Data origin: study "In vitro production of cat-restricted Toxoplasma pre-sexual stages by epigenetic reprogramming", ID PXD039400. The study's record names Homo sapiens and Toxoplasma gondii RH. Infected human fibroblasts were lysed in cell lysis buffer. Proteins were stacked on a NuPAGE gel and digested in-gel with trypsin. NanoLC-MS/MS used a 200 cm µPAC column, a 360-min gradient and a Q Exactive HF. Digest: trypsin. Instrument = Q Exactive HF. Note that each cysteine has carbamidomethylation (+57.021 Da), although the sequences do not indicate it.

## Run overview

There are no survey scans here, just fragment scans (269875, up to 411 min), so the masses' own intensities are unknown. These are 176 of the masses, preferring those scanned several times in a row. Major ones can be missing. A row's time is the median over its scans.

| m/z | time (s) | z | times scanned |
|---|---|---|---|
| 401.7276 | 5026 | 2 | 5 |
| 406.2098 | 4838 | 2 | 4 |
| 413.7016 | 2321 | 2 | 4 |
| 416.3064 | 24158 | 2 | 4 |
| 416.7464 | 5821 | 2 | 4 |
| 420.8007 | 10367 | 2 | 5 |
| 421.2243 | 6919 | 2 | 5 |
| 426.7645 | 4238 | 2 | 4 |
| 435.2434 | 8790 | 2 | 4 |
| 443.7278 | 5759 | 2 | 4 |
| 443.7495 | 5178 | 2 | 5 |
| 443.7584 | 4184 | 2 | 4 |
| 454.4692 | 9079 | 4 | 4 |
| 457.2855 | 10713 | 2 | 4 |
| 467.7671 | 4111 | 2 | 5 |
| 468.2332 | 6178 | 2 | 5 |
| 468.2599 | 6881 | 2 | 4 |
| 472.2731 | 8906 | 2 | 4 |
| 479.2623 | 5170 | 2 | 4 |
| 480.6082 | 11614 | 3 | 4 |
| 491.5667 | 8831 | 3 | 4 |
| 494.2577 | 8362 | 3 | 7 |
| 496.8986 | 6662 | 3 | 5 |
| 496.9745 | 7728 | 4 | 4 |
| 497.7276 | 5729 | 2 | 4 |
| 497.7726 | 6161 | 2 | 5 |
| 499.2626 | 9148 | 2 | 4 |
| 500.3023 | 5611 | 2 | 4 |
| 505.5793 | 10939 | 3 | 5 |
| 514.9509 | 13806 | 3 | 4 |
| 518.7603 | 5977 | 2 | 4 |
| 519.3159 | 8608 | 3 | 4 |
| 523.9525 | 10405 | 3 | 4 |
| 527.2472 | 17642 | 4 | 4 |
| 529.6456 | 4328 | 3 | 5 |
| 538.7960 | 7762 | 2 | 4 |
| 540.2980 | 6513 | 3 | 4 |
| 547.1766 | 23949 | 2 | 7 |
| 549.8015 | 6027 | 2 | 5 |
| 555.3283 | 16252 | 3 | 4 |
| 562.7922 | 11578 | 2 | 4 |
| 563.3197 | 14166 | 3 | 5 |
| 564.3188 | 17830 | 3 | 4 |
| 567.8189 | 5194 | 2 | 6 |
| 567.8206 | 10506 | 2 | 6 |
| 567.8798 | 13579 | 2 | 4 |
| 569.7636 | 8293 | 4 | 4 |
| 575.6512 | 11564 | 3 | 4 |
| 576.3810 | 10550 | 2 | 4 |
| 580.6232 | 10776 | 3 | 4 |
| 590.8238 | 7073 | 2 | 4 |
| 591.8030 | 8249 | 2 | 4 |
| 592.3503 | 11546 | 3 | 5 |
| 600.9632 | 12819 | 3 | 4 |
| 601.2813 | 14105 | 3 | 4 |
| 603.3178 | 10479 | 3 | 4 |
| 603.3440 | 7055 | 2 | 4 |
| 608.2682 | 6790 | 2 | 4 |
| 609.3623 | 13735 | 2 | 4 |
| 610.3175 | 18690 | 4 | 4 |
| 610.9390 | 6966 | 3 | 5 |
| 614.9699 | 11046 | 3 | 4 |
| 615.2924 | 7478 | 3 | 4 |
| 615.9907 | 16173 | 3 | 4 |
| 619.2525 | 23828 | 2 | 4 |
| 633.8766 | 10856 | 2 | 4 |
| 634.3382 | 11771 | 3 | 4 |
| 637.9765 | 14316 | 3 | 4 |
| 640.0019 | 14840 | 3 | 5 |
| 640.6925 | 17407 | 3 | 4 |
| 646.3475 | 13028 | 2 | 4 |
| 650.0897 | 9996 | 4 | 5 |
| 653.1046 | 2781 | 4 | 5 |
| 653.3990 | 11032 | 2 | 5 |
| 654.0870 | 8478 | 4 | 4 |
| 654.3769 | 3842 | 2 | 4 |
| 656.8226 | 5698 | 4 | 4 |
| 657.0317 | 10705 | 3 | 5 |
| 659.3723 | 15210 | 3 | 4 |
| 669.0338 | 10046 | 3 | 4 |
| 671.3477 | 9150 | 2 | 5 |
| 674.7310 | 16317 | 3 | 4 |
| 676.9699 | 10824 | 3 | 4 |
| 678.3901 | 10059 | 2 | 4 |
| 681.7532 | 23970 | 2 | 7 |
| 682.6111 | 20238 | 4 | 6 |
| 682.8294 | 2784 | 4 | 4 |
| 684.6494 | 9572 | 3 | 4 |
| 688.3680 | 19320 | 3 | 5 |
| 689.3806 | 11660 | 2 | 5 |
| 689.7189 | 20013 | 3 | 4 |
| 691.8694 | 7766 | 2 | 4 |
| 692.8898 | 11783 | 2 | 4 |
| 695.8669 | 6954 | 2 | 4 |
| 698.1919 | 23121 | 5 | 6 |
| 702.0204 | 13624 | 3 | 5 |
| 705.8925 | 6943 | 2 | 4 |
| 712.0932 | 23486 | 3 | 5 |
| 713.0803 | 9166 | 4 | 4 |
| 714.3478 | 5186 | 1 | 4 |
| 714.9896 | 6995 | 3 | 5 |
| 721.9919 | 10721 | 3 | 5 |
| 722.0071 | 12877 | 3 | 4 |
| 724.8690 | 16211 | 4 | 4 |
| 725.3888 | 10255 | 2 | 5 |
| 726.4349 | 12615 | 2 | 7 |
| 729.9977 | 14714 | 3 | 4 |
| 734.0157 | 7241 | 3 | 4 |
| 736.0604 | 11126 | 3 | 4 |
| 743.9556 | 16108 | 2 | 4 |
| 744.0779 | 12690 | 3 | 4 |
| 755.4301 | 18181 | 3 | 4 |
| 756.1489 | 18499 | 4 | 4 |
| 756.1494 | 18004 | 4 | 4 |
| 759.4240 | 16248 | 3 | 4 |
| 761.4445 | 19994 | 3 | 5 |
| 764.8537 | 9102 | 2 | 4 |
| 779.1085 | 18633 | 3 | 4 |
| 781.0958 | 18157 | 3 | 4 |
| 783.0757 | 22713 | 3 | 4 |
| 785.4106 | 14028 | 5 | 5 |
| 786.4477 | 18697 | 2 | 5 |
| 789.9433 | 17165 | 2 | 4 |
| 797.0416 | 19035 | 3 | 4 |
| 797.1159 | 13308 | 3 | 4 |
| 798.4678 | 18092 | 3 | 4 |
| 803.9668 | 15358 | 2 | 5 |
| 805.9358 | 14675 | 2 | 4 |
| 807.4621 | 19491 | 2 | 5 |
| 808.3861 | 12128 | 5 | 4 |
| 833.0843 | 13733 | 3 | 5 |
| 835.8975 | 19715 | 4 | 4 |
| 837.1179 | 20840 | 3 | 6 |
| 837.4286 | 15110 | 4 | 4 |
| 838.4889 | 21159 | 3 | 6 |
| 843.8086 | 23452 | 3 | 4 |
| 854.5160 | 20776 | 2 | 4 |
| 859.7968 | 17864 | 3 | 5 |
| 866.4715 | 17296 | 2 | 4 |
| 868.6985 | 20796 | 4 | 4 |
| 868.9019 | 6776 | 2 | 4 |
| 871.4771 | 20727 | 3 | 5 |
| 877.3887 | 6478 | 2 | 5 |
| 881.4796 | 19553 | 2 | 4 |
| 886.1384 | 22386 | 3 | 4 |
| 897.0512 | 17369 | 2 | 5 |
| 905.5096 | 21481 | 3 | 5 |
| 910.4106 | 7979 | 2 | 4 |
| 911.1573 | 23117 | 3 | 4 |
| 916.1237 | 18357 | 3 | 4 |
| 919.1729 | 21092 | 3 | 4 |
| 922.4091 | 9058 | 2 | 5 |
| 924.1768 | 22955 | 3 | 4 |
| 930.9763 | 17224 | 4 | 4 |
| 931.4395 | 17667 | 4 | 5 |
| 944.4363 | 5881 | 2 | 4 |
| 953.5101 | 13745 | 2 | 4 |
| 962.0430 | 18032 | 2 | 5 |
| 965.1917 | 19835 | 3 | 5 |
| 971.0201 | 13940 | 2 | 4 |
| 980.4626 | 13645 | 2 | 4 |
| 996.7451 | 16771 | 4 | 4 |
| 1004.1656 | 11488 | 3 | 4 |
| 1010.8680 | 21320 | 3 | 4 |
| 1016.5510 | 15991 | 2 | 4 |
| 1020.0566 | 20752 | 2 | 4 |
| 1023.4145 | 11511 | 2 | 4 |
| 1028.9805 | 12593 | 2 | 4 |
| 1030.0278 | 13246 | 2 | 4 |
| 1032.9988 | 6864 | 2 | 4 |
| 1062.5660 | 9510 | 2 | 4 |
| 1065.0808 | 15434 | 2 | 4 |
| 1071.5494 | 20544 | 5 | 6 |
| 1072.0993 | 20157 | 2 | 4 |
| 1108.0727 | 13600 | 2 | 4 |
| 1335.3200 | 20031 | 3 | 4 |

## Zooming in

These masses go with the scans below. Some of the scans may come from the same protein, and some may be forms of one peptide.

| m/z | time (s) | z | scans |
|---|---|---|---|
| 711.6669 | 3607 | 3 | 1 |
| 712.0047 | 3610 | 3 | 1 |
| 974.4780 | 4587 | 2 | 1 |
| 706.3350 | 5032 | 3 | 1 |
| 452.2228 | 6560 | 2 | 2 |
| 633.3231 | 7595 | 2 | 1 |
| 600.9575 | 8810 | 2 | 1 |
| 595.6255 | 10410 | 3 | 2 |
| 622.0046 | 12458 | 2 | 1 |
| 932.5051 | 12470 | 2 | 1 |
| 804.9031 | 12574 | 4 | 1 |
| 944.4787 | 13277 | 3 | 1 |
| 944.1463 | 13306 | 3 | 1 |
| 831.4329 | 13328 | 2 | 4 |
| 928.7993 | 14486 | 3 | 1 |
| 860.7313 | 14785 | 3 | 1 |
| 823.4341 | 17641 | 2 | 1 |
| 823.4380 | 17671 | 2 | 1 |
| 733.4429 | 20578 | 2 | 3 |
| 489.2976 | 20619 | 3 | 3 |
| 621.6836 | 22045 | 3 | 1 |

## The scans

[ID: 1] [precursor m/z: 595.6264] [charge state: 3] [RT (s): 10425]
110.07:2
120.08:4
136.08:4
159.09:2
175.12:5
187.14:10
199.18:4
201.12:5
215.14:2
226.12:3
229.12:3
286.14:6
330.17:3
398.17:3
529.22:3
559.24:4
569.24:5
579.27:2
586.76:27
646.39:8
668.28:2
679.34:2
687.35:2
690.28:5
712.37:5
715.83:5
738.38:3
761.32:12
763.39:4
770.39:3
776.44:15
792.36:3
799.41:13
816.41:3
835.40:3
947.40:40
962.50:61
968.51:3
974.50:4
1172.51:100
Suggested sequence: TIDIGIPQWAMHSCR [firm, 99%]
Protein: aspartyl aminopeptidase (TGVEG_297970, A0A125YW20, Toxoplasma gondii)
Fragment assignments: imm. H at 110.07 | imm. W at 159.09 | y1 at 175.12 | a2 at 187.14 | internal-ID-CO at 201.12 | b2 at 215.14 | internal-PQ at 226.12 | internal-ID at 229.12 | internal-DIG at 286.14 | b3 at 330.17 | y8-H2O²⁺ at 529.22 | y4 at 559.24 | y9²⁺ at 586.76 | y5 at 690.28 | y6 at 761.32 | y7 at 947.40 | y9 at 1172.51

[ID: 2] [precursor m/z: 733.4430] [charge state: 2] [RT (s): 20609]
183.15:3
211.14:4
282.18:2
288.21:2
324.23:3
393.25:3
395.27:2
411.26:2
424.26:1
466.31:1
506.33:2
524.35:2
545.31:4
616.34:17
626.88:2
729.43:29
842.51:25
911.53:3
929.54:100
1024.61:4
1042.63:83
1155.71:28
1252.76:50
Suggested sequence: AAAPLLSLIAQELR [firm, 99%]
Protein: aspartyl aminopeptidase (TGVEG_297970, A0A125YW20, Toxoplasma gondii)
Fragment assignments: internal-PL-CO at 183.15 | internal-PL at 211.14 | internal-APL at 282.18 | y2 at 288.21 | internal-PLL at 324.23 | internal-APLL at 395.27 | internal-PLLS at 411.26 | b5 at 424.26 | internal-PLLSL at 524.35 | y4 at 545.31 | y5 at 616.34 | y11²⁺ at 626.88 | y6 at 729.43 | y7 at 842.51 | y8-H2O at 911.53 | y8 at 929.54 | y9-H2O at 1024.61 | y9 at 1042.63 | y10 at 1155.71 | y11 at 1252.76

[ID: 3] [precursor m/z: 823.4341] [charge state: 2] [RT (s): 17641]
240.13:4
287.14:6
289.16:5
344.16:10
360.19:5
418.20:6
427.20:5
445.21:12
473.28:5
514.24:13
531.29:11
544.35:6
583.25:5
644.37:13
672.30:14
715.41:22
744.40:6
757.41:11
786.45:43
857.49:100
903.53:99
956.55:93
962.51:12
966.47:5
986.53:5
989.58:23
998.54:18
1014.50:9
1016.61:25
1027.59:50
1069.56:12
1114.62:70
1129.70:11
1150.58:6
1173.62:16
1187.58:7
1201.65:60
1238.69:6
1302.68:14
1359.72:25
Suggested sequence: [Acetyl]-MLGTSSAVAAALLEGGR [firm, 99%]
Protein: aspartyl aminopeptidase (TGVEG_297970, A0A125YW20, Toxoplasma gondii)
Fragment assignments: b2 at 287.14 | y3 at 289.16 | b3 at 344.16 | y4 at 418.20 | b4-H2O at 427.20 | b4 at 445.21 | b5-H2O at 514.24 | y5 at 531.29 | y6 at 644.37 | b7-H2O at 672.30 | y7 at 715.41 | y8 at 786.45 | y9 at 857.49 | y10 at 956.55 | y11 at 1027.59 | y12 at 1114.62 | y13 at 1201.65 | y15 at 1359.72
Likely interfering peptide: GTVMQLIPYVIQGVK, charge 2, m/z 823.47; its peaks: y5 at 544.35 | y8 at 903.53 | y9 at 1016.61 | y10 at 1129.70

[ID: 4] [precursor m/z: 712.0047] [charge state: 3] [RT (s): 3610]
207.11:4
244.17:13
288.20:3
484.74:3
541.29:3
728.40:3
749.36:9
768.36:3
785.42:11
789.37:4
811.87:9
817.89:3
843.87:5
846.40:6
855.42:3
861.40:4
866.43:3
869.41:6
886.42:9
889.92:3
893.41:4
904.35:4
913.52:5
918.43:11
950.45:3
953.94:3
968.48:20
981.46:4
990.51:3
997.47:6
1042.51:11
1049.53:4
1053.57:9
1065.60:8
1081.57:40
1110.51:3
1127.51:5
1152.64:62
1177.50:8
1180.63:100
Suggested sequence: SFLVSSDM[Oxidation]AHGVHPNYAER with an M+1 precursor [fair, 75%]
Protein: aspartyl aminopeptidase (TGVEG_297970, A0A125YW20, Toxoplasma gondii), if the peptide is right
Fragment assignments: a2 at 207.11 | y6 at 749.36 | b15-H2O²⁺ at 789.37 | y15-CH4SO²⁺ at 811.87 | y15²⁺ at 843.87 | y16-CH4SO²⁺ at 861.40 | y7 at 886.42 | y16²⁺ at 893.41 | y9 at 1042.51

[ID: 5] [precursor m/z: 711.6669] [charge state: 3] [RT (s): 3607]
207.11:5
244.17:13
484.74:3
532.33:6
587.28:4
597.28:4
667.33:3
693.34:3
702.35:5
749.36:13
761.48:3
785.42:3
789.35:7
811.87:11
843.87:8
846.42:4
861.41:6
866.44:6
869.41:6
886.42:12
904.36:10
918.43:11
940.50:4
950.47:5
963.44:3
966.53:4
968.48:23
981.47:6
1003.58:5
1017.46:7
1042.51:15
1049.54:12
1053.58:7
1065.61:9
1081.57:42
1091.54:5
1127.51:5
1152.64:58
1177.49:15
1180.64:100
Suggested sequence: SFLVSSDM[Oxidation]AHGVHPNYAER [tentative, 60%]
Protein: aspartyl aminopeptidase (TGVEG_297970, A0A125YW20, Toxoplasma gondii), if the peptide is right
Fragment assignments: a2 at 207.11 | y6 at 749.36 | b15-H2O²⁺ at 789.35 | y15-CH4SO²⁺ at 811.87 | y15²⁺ at 843.87 | y7 at 886.42 | y9 at 1042.51

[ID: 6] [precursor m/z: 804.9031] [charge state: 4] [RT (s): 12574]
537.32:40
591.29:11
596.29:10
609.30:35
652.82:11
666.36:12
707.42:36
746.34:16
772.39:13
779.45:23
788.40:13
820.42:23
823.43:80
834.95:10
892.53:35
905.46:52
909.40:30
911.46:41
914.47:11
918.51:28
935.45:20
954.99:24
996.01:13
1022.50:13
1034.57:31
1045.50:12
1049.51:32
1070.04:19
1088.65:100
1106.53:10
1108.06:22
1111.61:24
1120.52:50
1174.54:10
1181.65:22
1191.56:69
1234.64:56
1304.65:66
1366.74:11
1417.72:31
Suggested sequence: ETHLQPVLCTEVYTQLLAANDSTAREEK [good, 90%]
Protein: aspartyl aminopeptidase (TGVEG_297970, A0A125YW20, Toxoplasma gondii)
Fragment assignments: b5-H2O at 591.29 | y11²⁺ at 596.29 | b5 at 609.30 | y12²⁺ at 652.82 | b7-NH3 at 788.40 | y7 at 820.42 | y16²⁺ at 905.46 | b8 at 918.51 | y8 at 935.45 | y17²⁺ at 954.99 | y9 at 1049.51 | y19²⁺ at 1070.04 | y10 at 1120.52 | y11-NH3 at 1174.54 | y11 at 1191.56 | y12 at 1304.65 | y13 at 1417.72

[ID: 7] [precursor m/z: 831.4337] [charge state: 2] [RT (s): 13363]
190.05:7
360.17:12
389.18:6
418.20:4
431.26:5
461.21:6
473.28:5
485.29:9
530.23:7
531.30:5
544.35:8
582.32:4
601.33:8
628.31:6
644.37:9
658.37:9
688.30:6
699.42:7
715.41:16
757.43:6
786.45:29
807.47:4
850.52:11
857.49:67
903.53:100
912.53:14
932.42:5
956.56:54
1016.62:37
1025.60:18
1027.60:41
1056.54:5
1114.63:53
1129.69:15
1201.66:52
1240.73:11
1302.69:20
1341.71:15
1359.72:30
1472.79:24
Compared with scan 3, this peptide measures about 16.00 Da heavier. The peaks in common include that scan's y7, y8, y9, y10, y11, y12, y13 and y15. Shifted by that mass: scan 3's b4 to 461.21.
Suggested sequence: [Acetyl]-M[Oxidation]LGTSSAVAAALLEGGR [firm, 99%]
Protein: aspartyl aminopeptidase (TGVEG_297970, A0A125YW20, Toxoplasma gondii)
Fragment assignments: b1 at 190.05 | y4 at 418.20 | b4 at 461.21 | b5-H2O at 530.23 | y5 at 531.30 | y13²⁺ at 601.33 | y6 at 644.37 | b7-H2O at 688.30 | y7 at 715.41 | y8 at 786.45 | y9 at 857.49 | y10 at 956.56 | y11 at 1027.60 | y12 at 1114.63 | y13 at 1201.66 | y14 at 1302.69 | y15-H2O at 1341.71 | y15 at 1359.72 | y16 at 1472.79
Likely interfering peptide: GTVM[Oxidation]QLIPYVIQGVK, charge 2, m/z 831.47; its peaks: y4 at 431.26 | y5 at 544.35 | y8 at 903.53 | y9 at 1016.62 | y10 at 1129.69

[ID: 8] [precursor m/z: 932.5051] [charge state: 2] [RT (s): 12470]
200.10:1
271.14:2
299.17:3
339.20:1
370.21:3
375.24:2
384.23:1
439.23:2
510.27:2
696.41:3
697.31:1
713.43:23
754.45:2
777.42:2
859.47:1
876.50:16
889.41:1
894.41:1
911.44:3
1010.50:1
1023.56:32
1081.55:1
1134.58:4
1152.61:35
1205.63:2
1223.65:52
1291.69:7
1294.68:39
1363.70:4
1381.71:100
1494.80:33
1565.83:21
Suggested sequence: VAQALSAAEFYPQILSR [firm, 99%]
Protein: aspartyl aminopeptidase (TGVEG_297970, A0A125YW20, Toxoplasma gondii)
Fragment assignments: internal-AQ at 200.10 | internal-AQA at 271.14 | b3 at 299.17 | internal-PQI at 339.20 | b4 at 370.21 | y3 at 375.24 | internal-AQAL at 384.23 | y6-NH3 at 696.41 | y6 at 713.43 | y7-NH3 at 859.47 | y7 at 876.50 | y8 at 1023.56 | y9 at 1152.61 | y10-H2O at 1205.63 | y10 at 1223.65 | y11 at 1294.68 | y12-H2O at 1363.70 | y12 at 1381.71 | y13 at 1494.80 | y14 at 1565.83

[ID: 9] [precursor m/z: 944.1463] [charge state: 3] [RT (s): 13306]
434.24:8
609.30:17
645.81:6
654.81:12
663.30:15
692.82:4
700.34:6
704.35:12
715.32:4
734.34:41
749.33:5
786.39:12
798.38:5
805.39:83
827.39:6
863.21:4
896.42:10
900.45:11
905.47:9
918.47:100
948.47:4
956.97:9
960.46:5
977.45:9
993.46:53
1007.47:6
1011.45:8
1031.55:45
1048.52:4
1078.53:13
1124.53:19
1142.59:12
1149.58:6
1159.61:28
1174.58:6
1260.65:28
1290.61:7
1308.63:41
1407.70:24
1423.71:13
Relative to scan 6, the neutral mass is about 386.17 Da lighter. Shared peaks include that scan's b5. Shifted by that mass: scan 6's y10 to 734.34 (y7 here), y11 to 805.39 (y8 here), y12 to 918.47 (y9 here), y13 to 1031.55 (y10 here).
Suggested sequence: ETHLQPVLCTEVYTQLLAANDSTAR [firm, 99%]
Protein: aspartyl aminopeptidase (TGVEG_297970, A0A125YW20, Toxoplasma gondii)
Fragment assignments: y4 at 434.24 | b5 at 609.30 | b11-H2O²⁺ at 645.81 | b11²⁺ at 654.81 | y6 at 663.30 | internal-PVLCTE at 700.34 | b12²⁺ at 704.35 | y7 at 734.34 | y8 at 805.39 | b14-H2O²⁺ at 827.39 | y9-H2O at 900.45 | y9 at 918.47 | b16-NH3²⁺ at 948.47 | b16²⁺ at 956.97 | y10 at 1031.55 | b9 at 1078.53 | y11-NH3 at 1142.59 | y11 at 1159.61 | y12 at 1260.65 | b11-H2O at 1290.61 | b11 at 1308.63 | b12 at 1407.70 | y13 at 1423.71

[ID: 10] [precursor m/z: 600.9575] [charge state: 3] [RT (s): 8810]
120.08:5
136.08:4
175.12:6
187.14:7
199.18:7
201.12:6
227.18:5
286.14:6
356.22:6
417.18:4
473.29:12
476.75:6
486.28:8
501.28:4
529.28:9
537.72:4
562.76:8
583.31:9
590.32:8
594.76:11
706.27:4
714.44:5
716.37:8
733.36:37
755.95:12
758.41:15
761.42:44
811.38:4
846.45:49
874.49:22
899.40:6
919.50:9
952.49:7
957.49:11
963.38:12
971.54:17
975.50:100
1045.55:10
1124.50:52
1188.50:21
Compared with scan 1, the neutral mass is about 15.99 Da heavier. The peaks in common include that scan's y1. Moved by the same mass, divided by the ion's charge: scan 1's y5 to 706.27, y7 to 963.38, y9 to 1188.50, y9²⁺ to 594.76.
Suggested sequence: TIDIGIPQWAM[Oxidation]HSCR [good, 90%]
Protein: aspartyl aminopeptidase (TGVEG_297970, A0A125YW20, Toxoplasma gondii)
Fragment assignments: y1 at 175.12 | a2 at 187.14 | y8-NH3²⁺ at 537.72 | y9-CH4SO²⁺ at 562.76 | y9²⁺ at 594.76 | y5 at 706.27 | y7 at 963.38 | y9-CH4SO at 1124.50 | y9 at 1188.50

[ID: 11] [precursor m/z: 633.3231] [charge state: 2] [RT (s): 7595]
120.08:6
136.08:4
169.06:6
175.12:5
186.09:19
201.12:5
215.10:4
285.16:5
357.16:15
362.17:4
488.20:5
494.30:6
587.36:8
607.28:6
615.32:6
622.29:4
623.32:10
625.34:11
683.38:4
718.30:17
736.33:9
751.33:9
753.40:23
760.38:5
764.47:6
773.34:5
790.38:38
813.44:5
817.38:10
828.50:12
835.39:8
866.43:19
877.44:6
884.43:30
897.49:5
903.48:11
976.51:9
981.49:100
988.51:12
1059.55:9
Suggested sequence: GQVPMQMFTVK [firm, 99%]
Protein: aspartyl aminopeptidase (TGVEG_297970, A0A125YW20, Toxoplasma gondii)
Fragment assignments: imm. F at 120.08 | b2-NH3 at 169.06 | b2 at 186.09 | b3 at 285.16 | internal-PMQ at 357.16 | internal-PMQM at 488.20 | y4 at 494.30 | y5 at 625.34 | y6 at 753.40 | y7-H2O at 866.43 | y7 at 884.43 | y8 at 981.49

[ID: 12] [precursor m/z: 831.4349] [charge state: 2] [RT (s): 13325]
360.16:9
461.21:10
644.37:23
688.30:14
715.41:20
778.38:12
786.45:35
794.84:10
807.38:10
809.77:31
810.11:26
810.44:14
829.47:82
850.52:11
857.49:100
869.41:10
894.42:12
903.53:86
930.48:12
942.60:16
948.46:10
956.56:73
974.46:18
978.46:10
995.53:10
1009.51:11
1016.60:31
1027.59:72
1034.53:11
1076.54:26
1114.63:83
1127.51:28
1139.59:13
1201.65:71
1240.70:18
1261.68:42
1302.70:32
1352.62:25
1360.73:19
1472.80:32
The same precursor as scan 7. The peaks in common include scan 7's y8, y9, y10, y11, y12, y13, y14 and y16.
Suggested sequence: [Acetyl]-M[Oxidation]LGTSSAVAAALLEGGR [firm, 99%]
Protein: aspartyl aminopeptidase (TGVEG_297970, A0A125YW20, Toxoplasma gondii)
Fragment assignments: b3 at 360.16 | b4 at 461.21 | y6 at 644.37 | b7-H2O at 688.30 | y7 at 715.41 | y8 at 786.45 | y9 at 857.49 | y10 at 956.56 | y11 at 1027.59 | y12 at 1114.63 | y13 at 1201.65 | y14 at 1302.70 | y16 at 1472.80

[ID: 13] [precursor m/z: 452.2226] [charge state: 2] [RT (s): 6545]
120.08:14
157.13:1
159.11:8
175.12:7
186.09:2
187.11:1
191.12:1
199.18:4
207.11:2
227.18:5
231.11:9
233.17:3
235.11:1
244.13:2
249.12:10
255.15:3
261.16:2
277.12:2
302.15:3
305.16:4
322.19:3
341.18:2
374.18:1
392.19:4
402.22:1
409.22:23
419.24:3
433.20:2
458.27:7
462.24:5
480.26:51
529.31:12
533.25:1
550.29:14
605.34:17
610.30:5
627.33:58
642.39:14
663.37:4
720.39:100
Suggested sequence: EFFASFR [firm, 99%]
Protein: aspartyl aminopeptidase (TGVEG_297970, A0A125YW20, Toxoplasma gondii)
Fragment assignments: imm. F at 120.08 | y1 at 175.12 | internal-SF-CO at 207.11 | internal-SF at 235.11 | a2 at 249.12 | b2 at 277.12 | y2-NH3 at 305.16 | y2 at 322.19 | y3-NH3 at 392.19 | y3 at 409.22 | y4-H2O at 462.24 | y4 at 480.26 | y5-NH3 at 610.30 | y5 at 627.33

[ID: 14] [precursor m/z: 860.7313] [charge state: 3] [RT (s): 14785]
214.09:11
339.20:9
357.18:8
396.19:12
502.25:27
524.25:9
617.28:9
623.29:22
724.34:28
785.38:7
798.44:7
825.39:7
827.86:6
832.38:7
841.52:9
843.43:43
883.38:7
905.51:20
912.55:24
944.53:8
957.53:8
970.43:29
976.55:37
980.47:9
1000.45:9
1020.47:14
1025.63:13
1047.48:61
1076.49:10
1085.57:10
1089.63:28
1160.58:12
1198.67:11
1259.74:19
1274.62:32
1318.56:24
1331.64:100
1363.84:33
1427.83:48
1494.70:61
Suggested sequence: EGVQQVGVECYGGGLWHTWFDR [good, 90%]
Protein: aspartyl aminopeptidase (TGVEG_297970, A0A125YW20, Toxoplasma gondii)
Fragment assignments: b4-H2O at 396.19 | y7²⁺ at 524.25 | y4 at 623.29 | y5 at 724.34 | y13²⁺ at 827.86 | y14-H2O²⁺ at 883.38 | y16²⁺ at 970.43 | y7 at 1047.48 | y8 at 1160.58 | y10 at 1274.62 | y11 at 1331.64 | y12 at 1494.70

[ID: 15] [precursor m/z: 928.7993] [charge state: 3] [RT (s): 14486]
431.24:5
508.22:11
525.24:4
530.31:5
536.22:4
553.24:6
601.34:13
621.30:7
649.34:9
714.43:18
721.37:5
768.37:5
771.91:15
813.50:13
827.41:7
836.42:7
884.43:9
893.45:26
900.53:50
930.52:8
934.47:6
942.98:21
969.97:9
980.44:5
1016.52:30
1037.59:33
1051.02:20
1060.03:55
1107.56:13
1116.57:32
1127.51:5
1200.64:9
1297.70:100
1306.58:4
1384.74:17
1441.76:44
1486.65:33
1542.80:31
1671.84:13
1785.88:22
Suggested sequence: YGANFLSFVNETGSPYHSVLAVQQR [firm, 99%]
Protein: aspartyl aminopeptidase (TGVEG_297970, A0A125YW20, Toxoplasma gondii)
Fragment assignments: y3 at 431.24 | a5 at 525.24 | y4 at 530.31 | b5-NH3 at 536.22 | b5 at 553.24 | y5 at 601.34 | y11²⁺ at 649.34 | y6 at 714.43 | y13²⁺ at 721.37 | y14²⁺ at 771.91 | y7 at 813.50 | y15-H2O²⁺ at 827.41 | y15²⁺ at 836.42 | y16-H2O²⁺ at 884.43 | y16²⁺ at 893.45 | y8 at 900.53 | y17-NH3²⁺ at 934.47 | y17²⁺ at 942.98 | y18²⁺ at 1016.52 | y9 at 1037.59 | y19-H2O²⁺ at 1051.02 | y19²⁺ at 1060.03 | y20-H2O²⁺ at 1107.56 | y20²⁺ at 1116.57 | y10 at 1200.64 | y11 at 1297.70 | y12 at 1384.74 | y13 at 1441.76 | y14 at 1542.80 | y15 at 1671.84 | y16 at 1785.88

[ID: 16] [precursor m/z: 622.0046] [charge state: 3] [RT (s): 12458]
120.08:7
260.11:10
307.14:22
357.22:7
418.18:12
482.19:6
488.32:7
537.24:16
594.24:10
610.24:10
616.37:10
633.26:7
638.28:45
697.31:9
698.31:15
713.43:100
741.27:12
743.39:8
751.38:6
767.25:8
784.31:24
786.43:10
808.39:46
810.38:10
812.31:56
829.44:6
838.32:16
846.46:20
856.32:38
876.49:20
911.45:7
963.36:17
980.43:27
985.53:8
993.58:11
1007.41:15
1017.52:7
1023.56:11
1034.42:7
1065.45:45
Same neutral mass as scan 8, at another charge and at about the same time. Shared peaks include that scan's y6, y7 and y8.
Suggested sequence: VAQALSAAEFYPQILSR [good, 90%]
Protein: aspartyl aminopeptidase (TGVEG_297970, A0A125YW20, Toxoplasma gondii)
Fragment assignments: imm. F at 120.08 | y6²⁺ at 357.22 | y4 at 488.32 | internal-EFYP at 537.24 | y5 at 616.37 | y6 at 713.43 | y7 at 876.49 | y8 at 1023.56

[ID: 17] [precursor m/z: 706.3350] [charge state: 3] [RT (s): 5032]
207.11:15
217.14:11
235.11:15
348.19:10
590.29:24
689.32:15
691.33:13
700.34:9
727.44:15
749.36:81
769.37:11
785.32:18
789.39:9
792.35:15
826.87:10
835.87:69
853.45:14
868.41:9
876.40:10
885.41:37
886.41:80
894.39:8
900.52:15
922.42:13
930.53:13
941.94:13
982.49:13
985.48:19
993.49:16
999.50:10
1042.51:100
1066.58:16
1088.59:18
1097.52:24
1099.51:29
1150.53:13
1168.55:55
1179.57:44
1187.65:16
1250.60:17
Suggested sequence: SFLVSSDMAHGVHPNYAER [firm, 99%]
Protein: aspartyl aminopeptidase (TGVEG_297970, A0A125YW20, Toxoplasma gondii)
Fragment assignments: a2 at 207.11 | b2 at 235.11 | b3 at 348.19 | y10²⁺ at 590.29 | y12²⁺ at 691.33 | prec-H2O³⁺ at 700.34 | y6 at 749.36 | y14²⁺ at 792.35 | y15-H2O²⁺ at 826.87 | y15²⁺ at 835.87 | y7-H2O at 868.41 | y16-H2O²⁺ at 876.40 | y16²⁺ at 885.41 | y7 at 886.41 | y17²⁺ at 941.94 | y8 at 985.48 | y9 at 1042.51 | y10 at 1179.57 | y11 at 1250.60

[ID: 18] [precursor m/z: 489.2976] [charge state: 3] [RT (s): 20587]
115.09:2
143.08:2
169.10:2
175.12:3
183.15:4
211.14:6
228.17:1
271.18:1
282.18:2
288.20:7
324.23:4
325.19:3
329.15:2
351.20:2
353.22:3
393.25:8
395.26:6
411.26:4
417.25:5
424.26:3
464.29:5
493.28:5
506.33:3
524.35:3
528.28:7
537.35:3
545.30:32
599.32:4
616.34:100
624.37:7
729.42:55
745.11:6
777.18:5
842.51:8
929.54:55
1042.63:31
The same neutral mass as scan 2, at another charge and at about the same time. Shared peaks include scan 2's b5, y2, y4, y5, y6, y7, y8 and y9.
Suggested sequence: AAAPLLSLIAQELR [firm, 99%]
Protein: aspartyl aminopeptidase (TGVEG_297970, A0A125YW20, Toxoplasma gondii)
Fragment assignments: a2 at 115.09 | b2 at 143.08 | internal-AP at 169.10 | y1 at 175.12 | internal-PL-CO at 183.15 | internal-PL at 211.14 | y2-NH3 at 271.18 | internal-APL at 282.18 | y2 at 288.20 | internal-PLL at 324.23 | internal-AQE at 329.15 | internal-AAPL at 353.22 | internal-APLL at 395.26 | internal-PLLS at 411.26 | y3 at 417.25 | b5 at 424.26 | internal-PLLSL at 524.35 | y4-NH3 at 528.28 | b6 at 537.35 | y4 at 545.30 | y5-NH3 at 599.32 | y5 at 616.34 | b7 at 624.37 | y6 at 729.42 | y7 at 842.51 | y8 at 929.54 | y9 at 1042.63

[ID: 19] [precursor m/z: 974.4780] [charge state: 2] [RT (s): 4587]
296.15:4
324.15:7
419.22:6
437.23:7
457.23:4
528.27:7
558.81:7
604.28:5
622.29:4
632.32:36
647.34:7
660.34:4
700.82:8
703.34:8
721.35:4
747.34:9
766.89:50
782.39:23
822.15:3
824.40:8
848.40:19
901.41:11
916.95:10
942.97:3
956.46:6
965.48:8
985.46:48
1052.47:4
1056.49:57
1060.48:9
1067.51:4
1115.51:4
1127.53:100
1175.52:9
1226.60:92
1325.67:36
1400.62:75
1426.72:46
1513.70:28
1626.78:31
Suggested sequence: ATSGGFTVVAAHTDSPCLR with an M+1 precursor [firm, 99%]
Protein: aspartyl aminopeptidase (TGVEG_297970, A0A125YW20, Toxoplasma gondii)
Fragment assignments: y4-NH3 at 528.27 | b7-H2O at 604.28 | b7 at 622.29 | y5 at 632.32 | b8-H2O at 703.34 | b8 at 721.35 | y6 at 747.34 | y7 at 848.40 | y8 at 985.46 | y9 at 1056.49 | y10 at 1127.53 | y11 at 1226.60 | y12 at 1325.67 | y13 at 1426.72

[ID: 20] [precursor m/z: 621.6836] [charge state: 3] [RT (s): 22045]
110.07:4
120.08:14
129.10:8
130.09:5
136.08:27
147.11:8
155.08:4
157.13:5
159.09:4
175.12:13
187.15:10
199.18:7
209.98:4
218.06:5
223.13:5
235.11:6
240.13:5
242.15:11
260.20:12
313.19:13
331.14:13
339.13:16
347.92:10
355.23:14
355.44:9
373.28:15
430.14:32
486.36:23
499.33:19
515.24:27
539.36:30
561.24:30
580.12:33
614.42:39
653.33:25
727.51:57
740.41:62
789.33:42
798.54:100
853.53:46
Suggested sequence: ETCGILDLYALQLLLK [firm, 99%]
Protein: aspartyl aminopeptidase (TGVEG_297970, A0A125YW20, Toxoplasma gondii)
Fragment assignments: y1-H2O at 129.10 | y1-NH3 at 130.09 | imm. Y at 136.08 | y1 at 147.11 | y3²⁺ at 187.15 | internal-CG at 218.06 | internal-YA at 235.11 | y2 at 260.20 | internal-ALQ at 313.19 | internal-LQL at 355.23 | y3 at 373.28 | b4-H2O at 430.14 | y4 at 486.36 | b5 at 561.24 | y5 at 614.42 | y6 at 727.51 | y7 at 798.54

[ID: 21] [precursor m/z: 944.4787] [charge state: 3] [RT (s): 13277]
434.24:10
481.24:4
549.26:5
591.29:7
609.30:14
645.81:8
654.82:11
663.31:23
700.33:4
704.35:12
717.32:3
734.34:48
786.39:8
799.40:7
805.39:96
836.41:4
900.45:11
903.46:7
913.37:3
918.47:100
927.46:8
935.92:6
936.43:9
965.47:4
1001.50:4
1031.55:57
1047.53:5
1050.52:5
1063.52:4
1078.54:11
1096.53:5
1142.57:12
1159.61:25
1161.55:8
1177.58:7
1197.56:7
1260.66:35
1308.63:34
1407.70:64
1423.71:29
Suggested sequence: ETHLQPVLCTEVYTQLLAANDSTAR with an M+1 precursor [firm, 99%]
Protein: aspartyl aminopeptidase (TGVEG_297970, A0A125YW20, Toxoplasma gondii)
Fragment assignments: y4 at 434.24 | b4 at 481.24 | y5 at 549.26 | b5-H2O at 591.29 | b5 at 609.30 | b11-H2O²⁺ at 645.81 | b11²⁺ at 654.82 | y6 at 663.31 | internal-PVLCTE at 700.33 | b12²⁺ at 704.35 | y7-NH3 at 717.32 | y7 at 734.34 | y8 at 805.39 | b14²⁺ at 836.41 | y9-H2O at 900.45 | y9 at 918.47 | y10 at 1031.55 | b9 at 1078.54 | y11-NH3 at 1142.57 | y11 at 1159.61 | y12 at 1260.66 | b11 at 1308.63 | b12 at 1407.70 | y13 at 1423.71

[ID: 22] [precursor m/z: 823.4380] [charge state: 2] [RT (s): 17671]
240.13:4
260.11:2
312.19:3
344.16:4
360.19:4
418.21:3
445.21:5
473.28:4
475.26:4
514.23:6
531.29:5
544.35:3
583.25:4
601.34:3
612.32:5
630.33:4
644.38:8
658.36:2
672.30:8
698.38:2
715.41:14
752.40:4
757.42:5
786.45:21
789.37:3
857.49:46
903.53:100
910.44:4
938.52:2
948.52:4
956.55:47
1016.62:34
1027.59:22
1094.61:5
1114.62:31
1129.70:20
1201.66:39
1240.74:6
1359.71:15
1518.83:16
The same precursor as scan 3. Shared peaks include scan 3's y7, y8, y9, y10, y11, y12, y13 and y15.
Suggested sequence: [Acetyl]-MLGTSSAVAAALLEGGR [firm, 99%]
Protein: aspartyl aminopeptidase (TGVEG_297970, A0A125YW20, Toxoplasma gondii)
Fragment assignments: b3 at 344.16 | y4 at 418.21 | b4 at 445.21 | b5-H2O at 514.23 | y5 at 531.29 | y13²⁺ at 601.34 | y6 at 644.38 | b7-H2O at 672.30 | y7-NH3 at 698.38 | y7 at 715.41 | y8 at 786.45 | b8 at 789.37 | y9 at 857.49 | y10 at 956.55 | y11 at 1027.59 | y12 at 1114.62 | y13 at 1201.66 | y15 at 1359.71
Likely interfering peptide: GTVMQLIPYVIQGVK, charge 2, m/z 823.47; its peaks: y5 at 544.35 | b6 at 630.33 | y8 at 903.53 | y9 at 1016.62 | y10 at 1129.70

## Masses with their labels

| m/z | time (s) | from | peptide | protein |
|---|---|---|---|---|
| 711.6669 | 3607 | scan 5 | SFLVSSDM[Oxidation]AHGVHPNYAER (uncertain) | aspartyl aminopeptidase (A0A125YW20), if the peptide is right |
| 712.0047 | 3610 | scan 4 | SFLVSSDM[Oxidation]AHGVHPNYAER with an M+1 precursor (uncertain) | aspartyl aminopeptidase (A0A125YW20), if the peptide is right |
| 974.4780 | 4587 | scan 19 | ATSGGFTVVAAHTDSPCLR with an M+1 precursor | aspartyl aminopeptidase (A0A125YW20) |
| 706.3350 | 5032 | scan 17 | SFLVSSDMAHGVHPNYAER | aspartyl aminopeptidase (A0A125YW20) |
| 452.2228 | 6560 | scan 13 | EFFASFR | aspartyl aminopeptidase (A0A125YW20) |
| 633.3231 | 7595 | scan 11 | GQVPMQMFTVK | aspartyl aminopeptidase (A0A125YW20) |
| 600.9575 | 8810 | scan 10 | TIDIGIPQWAM[Oxidation]HSCR | aspartyl aminopeptidase (A0A125YW20) |
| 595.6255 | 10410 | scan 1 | TIDIGIPQWAMHSCR | aspartyl aminopeptidase (A0A125YW20) |
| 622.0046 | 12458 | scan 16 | VAQALSAAEFYPQILSR | aspartyl aminopeptidase (A0A125YW20) |
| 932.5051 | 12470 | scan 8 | VAQALSAAEFYPQILSR | aspartyl aminopeptidase (A0A125YW20) |
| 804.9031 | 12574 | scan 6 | ETHLQPVLCTEVYTQLLAANDSTAREEK | aspartyl aminopeptidase (A0A125YW20) |
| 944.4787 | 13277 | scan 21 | ETHLQPVLCTEVYTQLLAANDSTAR with an M+1 precursor | aspartyl aminopeptidase (A0A125YW20) |
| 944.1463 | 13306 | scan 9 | ETHLQPVLCTEVYTQLLAANDSTAR | aspartyl aminopeptidase (A0A125YW20) |
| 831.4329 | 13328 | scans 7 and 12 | [Acetyl]-M[Oxidation]LGTSSAVAAALLEGGR | aspartyl aminopeptidase (A0A125YW20) |
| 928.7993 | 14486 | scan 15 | YGANFLSFVNETGSPYHSVLAVQQR | aspartyl aminopeptidase (A0A125YW20) |
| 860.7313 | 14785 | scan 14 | EGVQQVGVECYGGGLWHTWFDR | aspartyl aminopeptidase (A0A125YW20) |
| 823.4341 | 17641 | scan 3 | [Acetyl]-MLGTSSAVAAALLEGGR | aspartyl aminopeptidase (A0A125YW20) |
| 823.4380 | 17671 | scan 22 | [Acetyl]-MLGTSSAVAAALLEGGR | aspartyl aminopeptidase (A0A125YW20) |
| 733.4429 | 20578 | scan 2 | AAAPLLSLIAQELR | aspartyl aminopeptidase (A0A125YW20) |
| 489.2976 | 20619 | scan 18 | AAAPLLSLIAQELR | aspartyl aminopeptidase (A0A125YW20) |
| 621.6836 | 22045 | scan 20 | ETCGILDLYALQLLLK | aspartyl aminopeptidase (A0A125YW20) |

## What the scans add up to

- Scans 1, 2, 3, 6, 7, 8, 9, 10, 11, 12, 13, 14, 15, 16, 17, 18, 19, 20, 21 and 22: 13 peptides of aspartyl aminopeptidase (TGVEG_297970, A0A125YW20, Toxoplasma gondii). These scans cover residues 15-31, 33-57, 100-118, 128-149, 201-228, 254-267, 356-391, 431-441 and 462-499 of its 508 residues. Scans 4 and 5 may belong here too.